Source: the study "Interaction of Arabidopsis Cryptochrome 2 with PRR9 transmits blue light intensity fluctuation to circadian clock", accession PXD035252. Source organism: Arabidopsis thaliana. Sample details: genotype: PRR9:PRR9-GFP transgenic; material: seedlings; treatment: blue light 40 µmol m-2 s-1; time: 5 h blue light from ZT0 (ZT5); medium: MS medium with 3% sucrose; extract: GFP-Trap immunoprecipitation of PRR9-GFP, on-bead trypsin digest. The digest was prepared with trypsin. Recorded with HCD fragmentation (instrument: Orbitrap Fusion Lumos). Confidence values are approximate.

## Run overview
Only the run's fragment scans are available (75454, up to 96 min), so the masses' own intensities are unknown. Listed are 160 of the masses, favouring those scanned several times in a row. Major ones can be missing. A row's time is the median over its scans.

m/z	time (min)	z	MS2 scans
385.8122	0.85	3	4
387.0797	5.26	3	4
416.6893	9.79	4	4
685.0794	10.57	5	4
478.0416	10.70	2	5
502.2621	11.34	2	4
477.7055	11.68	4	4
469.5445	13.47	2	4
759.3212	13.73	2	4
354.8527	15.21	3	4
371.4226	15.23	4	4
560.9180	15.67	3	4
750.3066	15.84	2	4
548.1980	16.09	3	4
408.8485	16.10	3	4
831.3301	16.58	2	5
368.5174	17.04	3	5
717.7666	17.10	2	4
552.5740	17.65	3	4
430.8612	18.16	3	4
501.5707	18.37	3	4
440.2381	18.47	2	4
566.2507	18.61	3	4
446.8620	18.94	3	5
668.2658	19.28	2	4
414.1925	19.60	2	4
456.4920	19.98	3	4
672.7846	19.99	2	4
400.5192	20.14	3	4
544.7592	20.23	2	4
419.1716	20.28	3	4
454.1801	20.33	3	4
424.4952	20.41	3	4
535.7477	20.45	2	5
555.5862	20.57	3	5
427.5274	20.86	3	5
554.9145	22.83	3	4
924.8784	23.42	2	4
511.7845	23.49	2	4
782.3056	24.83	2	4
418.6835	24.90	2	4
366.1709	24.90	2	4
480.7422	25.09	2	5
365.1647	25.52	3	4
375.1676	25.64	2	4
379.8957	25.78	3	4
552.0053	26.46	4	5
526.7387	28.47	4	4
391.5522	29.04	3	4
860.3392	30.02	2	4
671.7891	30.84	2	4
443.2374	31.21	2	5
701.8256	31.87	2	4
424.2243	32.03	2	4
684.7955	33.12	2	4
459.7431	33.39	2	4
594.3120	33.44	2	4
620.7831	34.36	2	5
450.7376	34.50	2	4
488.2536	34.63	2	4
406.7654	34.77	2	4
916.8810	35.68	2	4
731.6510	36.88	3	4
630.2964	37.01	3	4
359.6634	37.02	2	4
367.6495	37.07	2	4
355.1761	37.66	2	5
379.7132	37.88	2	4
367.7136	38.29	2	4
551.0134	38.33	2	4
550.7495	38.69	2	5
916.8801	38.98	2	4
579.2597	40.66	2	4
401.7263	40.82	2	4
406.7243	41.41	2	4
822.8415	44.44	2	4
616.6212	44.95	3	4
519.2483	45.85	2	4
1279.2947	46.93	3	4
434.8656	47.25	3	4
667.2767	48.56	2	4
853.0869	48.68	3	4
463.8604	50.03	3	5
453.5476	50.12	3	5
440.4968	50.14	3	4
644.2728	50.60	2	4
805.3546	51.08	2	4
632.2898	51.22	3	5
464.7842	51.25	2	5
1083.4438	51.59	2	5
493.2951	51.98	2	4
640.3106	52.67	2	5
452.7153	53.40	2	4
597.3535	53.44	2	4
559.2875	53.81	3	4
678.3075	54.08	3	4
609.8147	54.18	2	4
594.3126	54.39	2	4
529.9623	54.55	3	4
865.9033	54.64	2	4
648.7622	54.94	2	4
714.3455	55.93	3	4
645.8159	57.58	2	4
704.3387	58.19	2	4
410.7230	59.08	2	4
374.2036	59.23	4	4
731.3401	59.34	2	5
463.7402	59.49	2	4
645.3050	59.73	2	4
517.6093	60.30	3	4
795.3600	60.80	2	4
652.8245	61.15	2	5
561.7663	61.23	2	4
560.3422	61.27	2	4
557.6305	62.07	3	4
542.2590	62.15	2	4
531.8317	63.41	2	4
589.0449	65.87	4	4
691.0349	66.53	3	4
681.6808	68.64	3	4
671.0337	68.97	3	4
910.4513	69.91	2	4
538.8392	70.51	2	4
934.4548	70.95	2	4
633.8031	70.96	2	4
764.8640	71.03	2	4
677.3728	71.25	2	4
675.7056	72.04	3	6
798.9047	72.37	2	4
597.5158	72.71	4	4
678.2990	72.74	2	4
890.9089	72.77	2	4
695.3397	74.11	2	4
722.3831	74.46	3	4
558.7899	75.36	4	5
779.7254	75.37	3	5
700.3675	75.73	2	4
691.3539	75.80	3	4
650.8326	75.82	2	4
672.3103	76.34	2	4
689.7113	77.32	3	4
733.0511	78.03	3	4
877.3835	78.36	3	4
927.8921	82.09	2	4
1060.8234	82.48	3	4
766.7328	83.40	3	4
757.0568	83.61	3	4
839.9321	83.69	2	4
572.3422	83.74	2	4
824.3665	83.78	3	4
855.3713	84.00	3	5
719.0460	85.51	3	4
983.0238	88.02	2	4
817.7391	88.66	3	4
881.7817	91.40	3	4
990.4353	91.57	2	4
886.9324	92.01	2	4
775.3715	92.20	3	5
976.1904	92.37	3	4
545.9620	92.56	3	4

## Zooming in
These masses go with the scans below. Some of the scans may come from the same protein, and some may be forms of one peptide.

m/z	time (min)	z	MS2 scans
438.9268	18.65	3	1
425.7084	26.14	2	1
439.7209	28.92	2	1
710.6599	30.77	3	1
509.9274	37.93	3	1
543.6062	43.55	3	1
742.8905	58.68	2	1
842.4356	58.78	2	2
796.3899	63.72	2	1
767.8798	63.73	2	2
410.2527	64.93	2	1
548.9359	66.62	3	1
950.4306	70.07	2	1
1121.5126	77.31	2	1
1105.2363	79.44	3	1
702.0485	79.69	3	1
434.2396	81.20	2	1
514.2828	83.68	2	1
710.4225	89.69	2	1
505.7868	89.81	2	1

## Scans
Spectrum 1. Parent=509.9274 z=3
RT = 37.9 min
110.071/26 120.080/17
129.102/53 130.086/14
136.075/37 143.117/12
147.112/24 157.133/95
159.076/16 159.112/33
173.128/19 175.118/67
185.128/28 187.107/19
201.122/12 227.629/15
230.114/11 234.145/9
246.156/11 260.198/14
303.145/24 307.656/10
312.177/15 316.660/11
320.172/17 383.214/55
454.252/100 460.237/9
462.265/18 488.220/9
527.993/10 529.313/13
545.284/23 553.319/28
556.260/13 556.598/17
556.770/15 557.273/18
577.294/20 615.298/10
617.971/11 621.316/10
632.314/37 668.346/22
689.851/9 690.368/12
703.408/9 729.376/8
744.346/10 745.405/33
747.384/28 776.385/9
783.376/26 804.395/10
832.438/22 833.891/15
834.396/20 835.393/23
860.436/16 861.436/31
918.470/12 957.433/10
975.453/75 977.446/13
Identified fragments:
* 454.252 = y4
* 975.453 = b8
* 175.118 = y1
* 383.214 = y3
* 632.314 = b5
* 136.075 = Y immonium
* 745.405 = b6
* 553.319 = y5
* 783.376 = y7
* 110.071 = H immonium
* 303.145 = b2-NH3
* 545.284 = b4
* 668.346 = y6
* 173.128 = int. SL-CO
* 320.172 = b2
* 227.629 = y4++
* 312.177 = y2
* 201.122 = int. SL
* 316.660 = b5++
* 957.433 = b8-H2O
* 307.656 = b5-H2O++
Assignment: YRPQSLDDVAAHR
Probability: 99%

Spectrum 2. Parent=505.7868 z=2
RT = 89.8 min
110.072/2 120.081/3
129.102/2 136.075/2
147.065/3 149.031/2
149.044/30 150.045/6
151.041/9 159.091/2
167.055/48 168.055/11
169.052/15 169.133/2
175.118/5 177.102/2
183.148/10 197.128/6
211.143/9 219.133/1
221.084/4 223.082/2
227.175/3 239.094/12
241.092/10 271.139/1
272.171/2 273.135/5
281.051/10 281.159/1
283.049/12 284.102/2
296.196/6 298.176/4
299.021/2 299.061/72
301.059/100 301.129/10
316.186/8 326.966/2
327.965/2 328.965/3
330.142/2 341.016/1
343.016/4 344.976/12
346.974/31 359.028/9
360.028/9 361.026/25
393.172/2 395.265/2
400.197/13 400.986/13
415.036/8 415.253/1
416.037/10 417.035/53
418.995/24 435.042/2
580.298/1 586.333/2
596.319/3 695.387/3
Identified fragments:
* 400.197 = b3
* 301.129 = b2
* 316.186 = y3
* 273.135 = a2
* 298.176 = y3-H2O
* 596.319 = b5
* 695.387 = b6
* 284.102 = b2-NH3
* 159.091 = W immonium
* 219.133 = y2
* 415.253 = y4
Assignment: NWVPVVPLS
Probability: 70%

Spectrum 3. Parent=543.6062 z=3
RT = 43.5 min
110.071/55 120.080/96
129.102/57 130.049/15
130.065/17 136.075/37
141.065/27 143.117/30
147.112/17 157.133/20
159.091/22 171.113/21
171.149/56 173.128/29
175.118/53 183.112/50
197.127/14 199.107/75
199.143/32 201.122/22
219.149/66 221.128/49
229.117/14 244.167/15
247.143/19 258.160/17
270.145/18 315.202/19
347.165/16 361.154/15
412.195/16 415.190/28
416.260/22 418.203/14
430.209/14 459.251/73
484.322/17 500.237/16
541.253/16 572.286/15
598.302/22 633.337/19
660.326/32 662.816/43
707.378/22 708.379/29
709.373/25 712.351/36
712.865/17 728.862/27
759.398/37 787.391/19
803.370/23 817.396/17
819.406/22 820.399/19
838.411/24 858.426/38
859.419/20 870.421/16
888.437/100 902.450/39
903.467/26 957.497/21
Identified fragments:
* 129.102 = y1-H2O
* 858.426 = y8
* 201.122 = y2-NH3
* 159.091 = W immonium
* 957.497 = y9
* 315.202 = y3
* 787.391 = y7
* 147.112 = y1
* 572.286 = y10++
Assignment: GGGNSIWVANDDKPAK
Probability: 90%
Probably co-isolated: VVEVEDIQR (2+), giving y1 175.118, b2 199.143, y3 416.260, y5 660.326, y6 759.398, y7 888.437

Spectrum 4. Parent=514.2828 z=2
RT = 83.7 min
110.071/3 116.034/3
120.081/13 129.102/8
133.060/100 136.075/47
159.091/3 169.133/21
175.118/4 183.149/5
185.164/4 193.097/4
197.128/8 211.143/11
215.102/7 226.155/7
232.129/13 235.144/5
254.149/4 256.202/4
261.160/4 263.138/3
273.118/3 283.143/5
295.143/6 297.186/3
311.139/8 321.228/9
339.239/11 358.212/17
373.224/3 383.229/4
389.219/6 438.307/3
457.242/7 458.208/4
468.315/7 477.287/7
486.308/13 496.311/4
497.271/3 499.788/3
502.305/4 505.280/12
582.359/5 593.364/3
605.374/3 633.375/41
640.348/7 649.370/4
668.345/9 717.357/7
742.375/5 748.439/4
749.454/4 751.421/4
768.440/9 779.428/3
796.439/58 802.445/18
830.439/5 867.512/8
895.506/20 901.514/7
Identified fragments:
* 133.060 = y1
* 796.439 = b6
* 136.075 = Y immonium
* 633.375 = b5
* 895.506 = b7
* 358.212 = int. PLF
* 120.081 = F immonium
* 232.129 = y2
* 486.308 = b4
* 505.280 = p-H2O++
* 339.239 = b3
* 211.143 = int. PL
* 768.440 = a6
* 321.228 = b3-H2O
* 668.345 = int. PLFFY
* 867.512 = a7
* 311.139 = int. FY
* 215.102 = y2-NH3
* 226.155 = b2
* 295.143 = int. FF
* 183.149 = int. PL-CO
* 283.143 = int. FY-CO
* 235.144 = b4-NH3++
* 458.208 = int. FFY
* 261.160 = int. LF
* 263.138 = int. YV
* 116.034 = y1-NH3
Assignment: KPLFFYVN
Probability: 99%

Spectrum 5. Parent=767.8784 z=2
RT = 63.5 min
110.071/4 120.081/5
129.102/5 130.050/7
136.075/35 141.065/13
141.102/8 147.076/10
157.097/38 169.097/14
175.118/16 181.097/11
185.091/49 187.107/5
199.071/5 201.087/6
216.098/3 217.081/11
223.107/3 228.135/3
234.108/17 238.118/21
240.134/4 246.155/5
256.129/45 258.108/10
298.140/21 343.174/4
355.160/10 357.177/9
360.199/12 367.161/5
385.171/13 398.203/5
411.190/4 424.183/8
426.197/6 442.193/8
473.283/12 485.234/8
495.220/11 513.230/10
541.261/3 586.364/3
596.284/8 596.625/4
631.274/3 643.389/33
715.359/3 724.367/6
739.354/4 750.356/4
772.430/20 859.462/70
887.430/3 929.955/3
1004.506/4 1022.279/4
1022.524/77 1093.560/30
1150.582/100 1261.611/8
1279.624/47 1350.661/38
Identified fragments:
* 1150.582 = y11
* 1022.524 = y9
* 859.462 = y8
* 185.091 = b2
* 1279.624 = y12
* 256.129 = b3
* 1350.661 = y13
* 157.097 = a2
* 136.075 = Y immonium
* 643.389 = y6
* 1093.560 = y10
* 238.118 = b3-H2O
* 298.140 = int. PAE
* 772.430 = y7
* 175.118 = y1
* 169.097 = int. PA
* 385.171 = b4
* 360.199 = y3
* 473.283 = y4
* 495.220 = b6-H2O
* 217.081 = int. SE
* 355.160 = int. PAEG
* 513.230 = b6
* 258.108 = int. AEG
* 357.177 = a4
* 442.193 = b5
* 485.234 = a6
* 141.102 = int. PA-CO
* 424.183 = b5-H2O
* 1261.611 = y12-H2O
* 724.367 = y14++
* 426.197 = int. PAEGA
* 201.087 = int. AE
* 367.161 = b4-H2O
* 246.155 = y2
* 199.071 = int. SE-H2O
* 343.174 = y3-NH3
* 1004.506 = y9-H2O
* 715.359 = y14-H2O++
* 586.364 = y5
* 228.135 = a3
Assignment: SPAEGAYSEGLLNAR
Probability: 99%

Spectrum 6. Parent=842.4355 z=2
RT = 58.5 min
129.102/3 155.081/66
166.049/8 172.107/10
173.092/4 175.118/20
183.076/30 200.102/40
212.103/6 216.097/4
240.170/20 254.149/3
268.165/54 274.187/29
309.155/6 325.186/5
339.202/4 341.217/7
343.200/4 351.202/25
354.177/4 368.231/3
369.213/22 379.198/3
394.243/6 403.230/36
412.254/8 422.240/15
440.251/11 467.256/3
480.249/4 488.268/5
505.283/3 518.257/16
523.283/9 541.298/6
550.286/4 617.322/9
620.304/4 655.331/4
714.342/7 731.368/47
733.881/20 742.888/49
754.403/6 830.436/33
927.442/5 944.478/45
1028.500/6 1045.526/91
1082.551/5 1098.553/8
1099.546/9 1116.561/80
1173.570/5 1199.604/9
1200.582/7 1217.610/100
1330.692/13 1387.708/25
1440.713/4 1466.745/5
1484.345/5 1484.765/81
Identified fragments:
* 1217.610 = y11
* 1045.526 = y9
* 1484.765 = y14
* 1116.561 = y10
* 155.081 = int. PG
* 268.165 = int. PGL
* 742.888 = y14++
* 731.368 = y6
* 944.478 = y8
* 200.102 = b2
* 403.230 = y3
* 830.436 = y7
* 183.076 = b2-NH3
* 274.187 = y2
* 1387.708 = y13
* 369.213 = int. PGLT
* 733.881 = y14-H2O++
* 175.118 = y1
* 518.257 = y4
* 1330.692 = y12
* 440.251 = int. PGLTA
* 172.107 = a2
* 617.322 = y5
* 1199.604 = y11-H2O
* 1099.546 = y10-NH3
* 1098.553 = y10-H2O
* 1200.582 = y11-NH3
* 714.342 = y6-NH3
* 541.298 = int. PGLTAT
* 1028.500 = y9-NH3
* 1466.745 = y14-H2O
* 354.177 = b4
* 216.097 = int. TN
* 343.200 = int. GLTA
* 173.092 = int. TA
* 467.256 = b5
Assignment: AQPGLTATNVNVDEVR
Probability: 99%

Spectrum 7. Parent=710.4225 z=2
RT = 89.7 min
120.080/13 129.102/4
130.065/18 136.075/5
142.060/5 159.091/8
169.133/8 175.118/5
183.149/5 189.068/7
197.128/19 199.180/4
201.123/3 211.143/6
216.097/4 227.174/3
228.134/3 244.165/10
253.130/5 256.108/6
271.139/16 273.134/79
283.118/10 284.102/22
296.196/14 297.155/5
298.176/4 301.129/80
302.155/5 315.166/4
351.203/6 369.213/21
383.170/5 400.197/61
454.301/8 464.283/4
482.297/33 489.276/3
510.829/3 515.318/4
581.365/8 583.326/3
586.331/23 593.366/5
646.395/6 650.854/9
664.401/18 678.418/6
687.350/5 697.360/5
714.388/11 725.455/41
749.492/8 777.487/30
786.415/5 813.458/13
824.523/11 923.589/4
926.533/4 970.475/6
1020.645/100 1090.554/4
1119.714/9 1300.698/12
Identified fragments:
* 1020.645 = y10
* 301.129 = b2
* 273.134 = a2
* 400.197 = b3
* 725.455 = y7
* 482.297 = int. PLSAL
* 284.102 = b2-NH3
* 369.213 = int. PLSA
* 197.128 = int. VP
* 296.196 = int. VPV
* 824.523 = y8
* 244.165 = y2
* 283.118 = b2-H2O
* 1119.714 = y11
* 169.133 = int. VP-CO
* 159.091 = W immonium
* 211.143 = int. PL
* 383.170 = b3-NH3
* 183.149 = int. PL-CO
* 593.366 = int. PVVPLS
* 515.318 = y5
* 298.176 = int. PLS
* 129.102 = y1-H2O
* 923.589 = y9
* 510.829 = y10++
* 201.123 = int. LS
Assignment: NWVPVVPLSALPK
Probability: 99%

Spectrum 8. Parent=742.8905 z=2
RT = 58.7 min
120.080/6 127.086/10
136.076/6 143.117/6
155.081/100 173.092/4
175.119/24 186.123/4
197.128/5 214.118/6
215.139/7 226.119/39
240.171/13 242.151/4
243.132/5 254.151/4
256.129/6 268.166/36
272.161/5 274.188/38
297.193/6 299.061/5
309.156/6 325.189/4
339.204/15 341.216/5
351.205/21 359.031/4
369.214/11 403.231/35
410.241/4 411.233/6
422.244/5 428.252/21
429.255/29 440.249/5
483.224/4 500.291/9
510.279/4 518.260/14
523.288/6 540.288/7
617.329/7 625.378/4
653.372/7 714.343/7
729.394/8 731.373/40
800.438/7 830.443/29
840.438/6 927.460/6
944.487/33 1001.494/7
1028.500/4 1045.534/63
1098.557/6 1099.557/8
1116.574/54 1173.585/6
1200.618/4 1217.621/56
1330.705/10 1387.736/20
Against scan 6, this peptide measures about 199.09 Da lighter. Recurring here: that scan's y6, y7, y8, y9, y10, y11, y12 and y13. Moved by the same mass: scan 6's b4 to 155.081 (b2 here), b5 to 268.166 (b3 here).
Identified fragments:
* 155.081 = b2
* 1045.534 = y9
* 1217.621 = y11
* 1116.574 = y10
* 731.373 = y6
* 274.188 = y2
* 268.166 = b3
* 403.231 = y3
* 944.487 = y8
* 830.443 = y7
* 175.119 = y1
* 351.205 = b4-H2O
* 1387.736 = y13
* 518.260 = y4
* 240.171 = a3
* 369.214 = b4
* 1330.705 = y12
* 127.086 = a2
* 1099.557 = y10-NH3
* 714.343 = y6-NH3
* 215.139 = int. LT
* 617.329 = y5
* 523.288 = b6-H2O
* 214.118 = int. NV
* 1098.557 = y10-H2O
* 927.460 = y8-NH3
* 272.161 = int. GLT
* 440.249 = b5
* 422.244 = b5-H2O
* 197.128 = int. LT-H2O
* 186.123 = int. NV-CO
* 254.151 = int. GLT-H2O
* 1028.500 = y9-NH3
* 173.092 = int. TA
Assignment: PGLTATNVNVDEVR
Probability: 99%

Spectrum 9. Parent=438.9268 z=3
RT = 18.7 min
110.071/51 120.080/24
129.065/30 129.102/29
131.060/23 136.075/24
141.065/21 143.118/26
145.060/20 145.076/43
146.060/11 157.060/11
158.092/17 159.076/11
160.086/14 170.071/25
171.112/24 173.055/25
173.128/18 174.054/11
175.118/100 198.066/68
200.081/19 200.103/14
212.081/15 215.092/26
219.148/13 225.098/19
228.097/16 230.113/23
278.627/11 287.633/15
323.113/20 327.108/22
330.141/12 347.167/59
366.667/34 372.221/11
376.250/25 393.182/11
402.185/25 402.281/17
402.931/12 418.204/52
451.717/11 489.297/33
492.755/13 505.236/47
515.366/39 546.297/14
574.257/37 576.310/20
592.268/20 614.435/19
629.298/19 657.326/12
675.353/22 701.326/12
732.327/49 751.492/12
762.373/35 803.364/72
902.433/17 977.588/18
Identified fragments:
* 175.118 = y1
* 110.071 = H immonium
* 515.366 = y4
* 489.297 = y8++
* 376.250 = y6++
* 576.310 = int. PEHVL
* 614.435 = y5
* 977.588 = y8
* 173.128 = a2
* 158.092 = y1-NH3
* 402.281 = y3
* 751.492 = y6
* 372.221 = y9+++
Assignment: LSHPEHVLVKR
Probability: 99%

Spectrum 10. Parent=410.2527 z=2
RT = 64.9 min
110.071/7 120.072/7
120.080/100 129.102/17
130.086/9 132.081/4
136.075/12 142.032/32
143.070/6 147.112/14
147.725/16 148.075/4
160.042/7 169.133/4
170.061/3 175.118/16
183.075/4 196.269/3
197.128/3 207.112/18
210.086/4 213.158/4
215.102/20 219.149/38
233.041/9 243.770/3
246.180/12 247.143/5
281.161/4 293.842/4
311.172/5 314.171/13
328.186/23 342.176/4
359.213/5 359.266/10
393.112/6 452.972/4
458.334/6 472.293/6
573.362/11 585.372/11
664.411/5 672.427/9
Identified fragments:
* 120.080 = F immonium
* 219.149 = a2
* 328.186 = int. DVL
* 215.102 = int. VD
* 129.102 = y1-H2O
* 147.112 = y1
* 314.171 = int. VDV
* 246.180 = y2
* 573.362 = y5
* 359.266 = y3
* 672.427 = y6
* 130.086 = y1-NH3
* 458.334 = y4
* 247.143 = b2
* 213.158 = int. VL
Assignment: FVDVLVK
Probability: 99%

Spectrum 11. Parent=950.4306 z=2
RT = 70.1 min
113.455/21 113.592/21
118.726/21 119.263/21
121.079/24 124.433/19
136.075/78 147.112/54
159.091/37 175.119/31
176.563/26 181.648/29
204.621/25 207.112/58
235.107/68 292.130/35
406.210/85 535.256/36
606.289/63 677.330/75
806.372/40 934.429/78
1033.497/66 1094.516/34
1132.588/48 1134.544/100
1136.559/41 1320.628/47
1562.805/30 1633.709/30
Identified fragments:
* 1134.544 = y10
* 406.210 = y3
* 934.429 = y8
* 136.075 = Y immonium
* 677.330 = y6
* 235.107 = b2
* 1033.497 = y9
* 606.289 = y5
* 207.112 = a2
* 147.112 = y1
* 1320.628 = y11
* 806.372 = y7
* 159.091 = W immonium
* 535.256 = y4
* 292.130 = b3
Assignment: YAGSSNWTVQEAAEC(+57.02)VK
Probability: 99%

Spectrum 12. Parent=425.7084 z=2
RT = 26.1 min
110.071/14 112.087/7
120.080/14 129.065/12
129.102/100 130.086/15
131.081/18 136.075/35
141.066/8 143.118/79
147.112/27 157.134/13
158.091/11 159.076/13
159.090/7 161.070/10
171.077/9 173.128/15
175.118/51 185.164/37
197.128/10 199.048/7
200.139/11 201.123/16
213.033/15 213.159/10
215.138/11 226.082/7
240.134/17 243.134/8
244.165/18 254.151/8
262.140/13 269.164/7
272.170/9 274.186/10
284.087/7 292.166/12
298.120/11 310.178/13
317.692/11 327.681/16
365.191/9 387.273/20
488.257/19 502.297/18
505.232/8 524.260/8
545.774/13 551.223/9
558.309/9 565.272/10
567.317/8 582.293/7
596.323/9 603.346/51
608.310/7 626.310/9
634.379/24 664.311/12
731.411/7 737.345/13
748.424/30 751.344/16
Identified fragments:
* 175.118 = y1
* 603.346 = y5
* 387.273 = y3
* 502.297 = y4
* 158.091 = y1-NH3
* 274.186 = y2
* 112.087 = R-NH3 immonium
Assignment: SC(+57.02)TDLVR
Probability: 98%

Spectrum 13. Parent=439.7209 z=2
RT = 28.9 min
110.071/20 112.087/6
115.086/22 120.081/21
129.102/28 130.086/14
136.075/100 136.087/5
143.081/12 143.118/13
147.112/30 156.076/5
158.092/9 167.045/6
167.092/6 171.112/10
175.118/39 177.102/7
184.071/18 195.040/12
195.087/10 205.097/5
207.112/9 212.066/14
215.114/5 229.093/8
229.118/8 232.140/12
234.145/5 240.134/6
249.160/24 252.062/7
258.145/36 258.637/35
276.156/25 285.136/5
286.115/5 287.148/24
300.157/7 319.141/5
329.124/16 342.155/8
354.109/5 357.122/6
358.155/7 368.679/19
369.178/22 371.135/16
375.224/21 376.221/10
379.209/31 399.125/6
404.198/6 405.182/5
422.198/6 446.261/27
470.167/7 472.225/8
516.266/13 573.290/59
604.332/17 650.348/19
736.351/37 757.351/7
Identified fragments:
* 258.145 = y2-H2O
* 147.112 = y1
* 129.102 = y1-H2O
* 446.261 = y4
* 276.156 = y2
* 120.081 = F immonium
* 375.224 = y3
* 650.348 = y6
* 130.086 = y1-NH3
* 212.066 = b2-NH3
* 229.093 = b2
* 300.157 = int. AVE
* 319.141 = int. NGF
* 286.115 = b3
Assignment: NNGFAVEK
Probability: 99%

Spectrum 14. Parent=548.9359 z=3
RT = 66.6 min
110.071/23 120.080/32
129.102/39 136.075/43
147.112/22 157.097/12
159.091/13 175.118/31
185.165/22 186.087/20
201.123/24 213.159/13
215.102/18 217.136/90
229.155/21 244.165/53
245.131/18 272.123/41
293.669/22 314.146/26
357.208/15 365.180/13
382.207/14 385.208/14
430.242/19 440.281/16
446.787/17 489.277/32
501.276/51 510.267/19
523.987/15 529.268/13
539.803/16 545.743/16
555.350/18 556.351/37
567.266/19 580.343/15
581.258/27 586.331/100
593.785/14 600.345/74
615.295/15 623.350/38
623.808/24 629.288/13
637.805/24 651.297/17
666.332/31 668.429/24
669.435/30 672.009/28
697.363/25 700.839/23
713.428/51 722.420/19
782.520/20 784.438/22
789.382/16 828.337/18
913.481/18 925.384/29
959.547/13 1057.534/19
Identified fragments:
* 217.136 = a2
* 129.102 = y1-H2O
* 120.080 = F immonium
* 700.839 = y13++
* 784.438 = y7
* 147.112 = y1
* 1057.534 = y10
* 913.481 = y8
* 245.131 = b2
* 651.297 = y12++
* 580.343 = y5
* 593.785 = y11++
* 529.268 = y10++
Assignment: MIVDEGSEGFGFTKK
Probability: 99%
Probably co-isolated: GVDILVATPGR (2+), giving b2 157.097, y1 175.118, b3 272.123, b4 385.208, y4 430.242, y5 501.276, y6 600.345, y7 713.428

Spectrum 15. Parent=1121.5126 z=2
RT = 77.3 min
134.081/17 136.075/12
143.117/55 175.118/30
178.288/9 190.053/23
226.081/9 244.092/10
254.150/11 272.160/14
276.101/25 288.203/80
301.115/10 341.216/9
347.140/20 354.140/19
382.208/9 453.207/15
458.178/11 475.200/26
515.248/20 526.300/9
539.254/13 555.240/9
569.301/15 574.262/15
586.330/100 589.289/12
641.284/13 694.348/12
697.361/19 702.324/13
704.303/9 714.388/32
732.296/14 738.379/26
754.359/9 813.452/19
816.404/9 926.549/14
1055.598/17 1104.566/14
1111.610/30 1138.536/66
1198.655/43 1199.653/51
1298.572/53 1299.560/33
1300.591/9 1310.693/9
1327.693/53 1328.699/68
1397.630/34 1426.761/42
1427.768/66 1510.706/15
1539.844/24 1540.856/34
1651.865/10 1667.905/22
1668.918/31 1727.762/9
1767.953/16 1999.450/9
Identified fragments:
* 288.203 = y2
* 1138.536 = y10
* 143.117 = a1
* 1298.572 = y11
* 1397.630 = y12
* 175.118 = y1
* 738.379 = y6
* 515.248 = b4
* 1510.706 = y13
* 732.296 = b6
* 272.160 = b2
* 254.150 = b2-H2O
* 301.115 = int. QDG
* 382.208 = b3-H2O
* 1727.762 = y15
* 555.240 = b5-NH3
* 704.303 = a6
Assignment: (+57.02)-LTQDGC(+57.02)IVC(+57.02)PSTDSTFDLR
Probability: 65%

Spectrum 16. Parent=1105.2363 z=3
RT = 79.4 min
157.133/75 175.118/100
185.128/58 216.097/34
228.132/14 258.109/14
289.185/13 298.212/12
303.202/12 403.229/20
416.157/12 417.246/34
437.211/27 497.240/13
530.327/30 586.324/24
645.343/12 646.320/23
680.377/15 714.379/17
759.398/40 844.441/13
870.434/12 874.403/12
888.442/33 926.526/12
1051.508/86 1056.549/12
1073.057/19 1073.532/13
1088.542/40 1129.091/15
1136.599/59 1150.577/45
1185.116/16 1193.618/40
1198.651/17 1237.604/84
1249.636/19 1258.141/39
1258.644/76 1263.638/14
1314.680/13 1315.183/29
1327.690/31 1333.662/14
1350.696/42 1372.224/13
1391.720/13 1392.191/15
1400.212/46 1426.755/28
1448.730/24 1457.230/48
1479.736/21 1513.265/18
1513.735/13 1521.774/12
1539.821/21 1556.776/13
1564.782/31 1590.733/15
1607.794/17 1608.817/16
Identified fragments:
* 175.118 = y1
* 1051.508 = y8
* 1237.604 = y10
* 1258.644 = y21++ isotope
* 157.133 = a2
* 1136.599 = y19++
* 185.128 = b2
* 1457.230 = y25++
* 1400.212 = y24++
* 1150.577 = y9
* 1350.696 = y11
* 1193.618 = y20++
* 759.398 = y6
* 1258.141 = y21++
* 216.097 = int. SQ
* 888.442 = y7
* 1564.782 = y27++
* 1315.183 = y22++ isotope
* 1448.730 = y25-NH3++
* 646.320 = y5
* 1479.736 = y12
* 403.229 = y3
* 1249.636 = y21-NH3++
* 1073.057 = b20-H2O++
* 1607.794 = y13
* 1185.116 = y20-NH3++
* 1333.662 = y11-NH3
* 228.132 = int. NI
* 258.109 = int. QE
* 1391.720 = b13
* 1314.680 = y22++
* 497.240 = b5-NH3
* 844.441 = b16-H2O++
* 1073.532 = b20-NH3++
* 870.434 = y7-H2O
Assignment: ALSQNGNIENPRPSKVQELSVYEINELDR isolated at M+1
Probability: 99%

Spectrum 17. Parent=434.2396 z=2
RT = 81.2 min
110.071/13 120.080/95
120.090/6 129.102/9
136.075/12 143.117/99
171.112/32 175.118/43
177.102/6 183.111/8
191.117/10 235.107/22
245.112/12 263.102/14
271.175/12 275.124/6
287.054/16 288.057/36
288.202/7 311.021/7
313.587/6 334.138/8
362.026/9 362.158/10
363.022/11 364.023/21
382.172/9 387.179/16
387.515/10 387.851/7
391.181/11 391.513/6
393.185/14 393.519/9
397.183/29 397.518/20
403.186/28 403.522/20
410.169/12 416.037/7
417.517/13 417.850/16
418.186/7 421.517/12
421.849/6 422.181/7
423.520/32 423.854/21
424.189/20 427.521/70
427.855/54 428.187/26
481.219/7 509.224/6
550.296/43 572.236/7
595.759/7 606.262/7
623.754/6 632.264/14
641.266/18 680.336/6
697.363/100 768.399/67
Identified fragments:
* 697.363 = y5
* 143.117 = a2
* 120.080 = F immonium
* 768.399 = y6
* 550.296 = y4
* 175.118 = y1
* 171.112 = b2
* 410.169 = int. FDF
* 271.175 = y2-NH3
* 334.138 = int. AFD
* 288.202 = y2
* 680.336 = y5-NH3
Assignment: VAFDFIR
Probability: 95%

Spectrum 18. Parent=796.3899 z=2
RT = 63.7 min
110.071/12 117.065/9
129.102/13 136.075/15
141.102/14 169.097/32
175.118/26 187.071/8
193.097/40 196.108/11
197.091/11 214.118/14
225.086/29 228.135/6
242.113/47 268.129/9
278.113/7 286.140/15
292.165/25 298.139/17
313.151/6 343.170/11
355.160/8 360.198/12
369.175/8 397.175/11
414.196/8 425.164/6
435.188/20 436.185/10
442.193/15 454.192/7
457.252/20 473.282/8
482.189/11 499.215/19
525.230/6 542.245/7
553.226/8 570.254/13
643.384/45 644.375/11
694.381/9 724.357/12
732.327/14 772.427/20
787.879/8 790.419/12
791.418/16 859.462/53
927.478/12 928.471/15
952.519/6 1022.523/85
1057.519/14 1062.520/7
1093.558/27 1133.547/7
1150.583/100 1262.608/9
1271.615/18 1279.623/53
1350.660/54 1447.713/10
Relative to scan 5, the neutral mass is about 57.02 Da heavier. The peaks in common include that scan's y7, y8, y9, y10, y11, y12, y13 and y14++. Moved by the same mass: scan 5's b2 to 242.113, b3 to 313.151, b4 to 442.193, b5 to 499.215, b6 to 570.254.
Identified fragments:
* 1150.583 = y11
* 1022.523 = y9
* 1350.660 = y13
* 859.462 = y8
* 1279.623 = y12
* 242.113 = b2
* 643.384 = y6
* 169.097 = int. PA
* 1093.558 = y10
* 175.118 = y1
* 772.427 = y7
* 499.215 = b5
* 298.139 = int. PAE
* 442.193 = b4
* 136.075 = Y immonium
* 141.102 = int. PA-CO
* 214.118 = a2
* 570.254 = b6
* 724.357 = y14++
* 360.198 = y3
* 343.170 = y3-NH3
* 1447.713 = y14
* 117.065 = a1
* 1262.608 = y12-NH3
* 414.196 = a4
* 473.282 = y4
* 355.160 = int. PAEG
* 787.879 = p-NH3++
* 187.071 = int. EG
* 1133.547 = y11-NH3
* 228.135 = int. LN
* 313.151 = b3
Assignment: (+57.02)-SPAEGAYSEGLLNAR
Probability: 50%

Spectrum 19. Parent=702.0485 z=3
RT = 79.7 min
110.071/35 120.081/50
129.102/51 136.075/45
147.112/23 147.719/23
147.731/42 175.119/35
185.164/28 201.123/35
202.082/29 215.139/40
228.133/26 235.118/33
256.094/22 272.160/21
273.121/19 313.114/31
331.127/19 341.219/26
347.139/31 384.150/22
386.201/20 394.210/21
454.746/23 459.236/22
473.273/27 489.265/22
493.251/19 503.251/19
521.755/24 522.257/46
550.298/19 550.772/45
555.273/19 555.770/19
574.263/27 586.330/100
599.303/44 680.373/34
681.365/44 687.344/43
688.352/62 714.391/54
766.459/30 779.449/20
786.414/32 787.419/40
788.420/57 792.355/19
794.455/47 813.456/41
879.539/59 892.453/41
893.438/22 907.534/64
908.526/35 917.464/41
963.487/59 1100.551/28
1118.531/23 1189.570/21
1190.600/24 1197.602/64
Identified fragments:
* 907.534 = b9
* 1197.602 = y11
* 879.539 = a9
* 963.487 = y9
* 120.081 = F immonium
* 794.455 = b8
* 550.772 = y10++
* 681.365 = b7
* 599.303 = y11++
* 892.453 = y8
* 787.419 = y15-H2O++
* 110.071 = H immonium
* 175.119 = y1
* 766.459 = a8
* 1100.551 = y10
Assignment: RPATSPAIIPHAGDDLLGFR
Probability: 90%

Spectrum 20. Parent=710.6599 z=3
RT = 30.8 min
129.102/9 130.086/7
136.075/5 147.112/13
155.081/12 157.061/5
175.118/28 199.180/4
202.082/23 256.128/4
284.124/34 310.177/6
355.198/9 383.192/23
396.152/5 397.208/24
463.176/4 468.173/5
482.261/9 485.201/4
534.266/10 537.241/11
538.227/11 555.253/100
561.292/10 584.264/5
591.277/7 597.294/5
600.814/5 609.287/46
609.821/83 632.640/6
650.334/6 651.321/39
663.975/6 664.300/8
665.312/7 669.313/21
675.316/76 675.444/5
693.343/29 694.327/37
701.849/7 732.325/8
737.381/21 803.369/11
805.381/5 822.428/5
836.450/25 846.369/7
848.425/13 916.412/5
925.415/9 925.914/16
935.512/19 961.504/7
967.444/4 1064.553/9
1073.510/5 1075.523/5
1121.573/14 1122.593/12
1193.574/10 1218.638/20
Identified fragments: no ion series assigned
Assignment: no peptide assigned

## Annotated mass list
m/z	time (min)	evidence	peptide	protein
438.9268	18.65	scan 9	LSHPEHVLVKR	At1g30630
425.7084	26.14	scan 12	SC(+57.02)TDLVR	rRNA methyltransferase 1, mitochondrial (Q8W497)
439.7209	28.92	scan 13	NNGFAVEK	At2g34160
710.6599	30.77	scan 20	unassigned	-
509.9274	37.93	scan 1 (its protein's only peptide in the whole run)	YRPQSLDDVAAHR	RFC5 (rests on one peptide)
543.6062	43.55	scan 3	GGGNSIWVANDDKPAK	rRNA methyltransferase 1, mitochondrial (Q8W497)
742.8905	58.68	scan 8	PGLTATNVNVDEVR	hypothetical protein (A0A654EN28)
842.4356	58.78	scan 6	AQPGLTATNVNVDEVR	hypothetical protein (A0A654EN28)
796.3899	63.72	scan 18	(+57.02)-SPAEGAYSEGLLNAR (uncertain)	hypothetical protein (A0A654EN28), if the peptide is right
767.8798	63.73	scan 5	SPAEGAYSEGLLNAR	hypothetical protein (A0A654EN28)
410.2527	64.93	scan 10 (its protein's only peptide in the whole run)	FVDVLVK	Glycosyl transferase family 1 domain-containing protein (A0A654F7L8) (rests on one peptide)
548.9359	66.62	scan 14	MIVDEGSEGFGFTKK	hypothetical protein (A0A654EN28)
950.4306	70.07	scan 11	YAGSSNWTVQEAAEC(+57.02)VK	MOD1
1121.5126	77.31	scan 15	(+57.02)-LTQDGC(+57.02)IVC(+57.02)PSTDSTFDLR (uncertain)	hypothetical protein (A0A654EN28), if the peptide is right
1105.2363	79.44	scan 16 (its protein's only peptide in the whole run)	ALSQNGNIENPRPSKVQELSVYEINELDR isolated at M+1	AOC2 (rests on one peptide)
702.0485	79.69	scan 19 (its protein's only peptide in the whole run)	RPATSPAIIPHAGDDLLGFR	hypothetical protein (A0A384LCJ3) (rests on one peptide)
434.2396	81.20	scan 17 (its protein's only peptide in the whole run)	VAFDFIR	hypothetical protein (A0A7G2EF38) (rests on one peptide)
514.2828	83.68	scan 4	KPLFFYVN	At2g34160
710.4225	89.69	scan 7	NWVPVVPLSALPK	hypothetical protein (A0A654EN28)
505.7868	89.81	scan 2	NWVPVVPLS (uncertain)	hypothetical protein (A0A654EN28), if the peptide is right

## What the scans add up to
- Scans 3 and 12: 2 peptides of rRNA methyltransferase 1, mitochondrial (At2g19870, Q8W497). These scans cover residues 190-205 and 532-538 of its 589 residues.
- Scans 4 and 13: 2 peptides of Uncharacterized protein At2g34160 (At2g34160, O22969). These scans cover residues 30-37 and 70-77 of its 130 residues.
- Scans 5, 6, 7, 8 and 14: 5 peptides of hypothetical protein (AN1_LOCUS6189, A0A654EN28). These scans cover residues 80-92, 121-135 and 212-242 of its 287 residues. Scans 2, 15 and 18 may belong here too.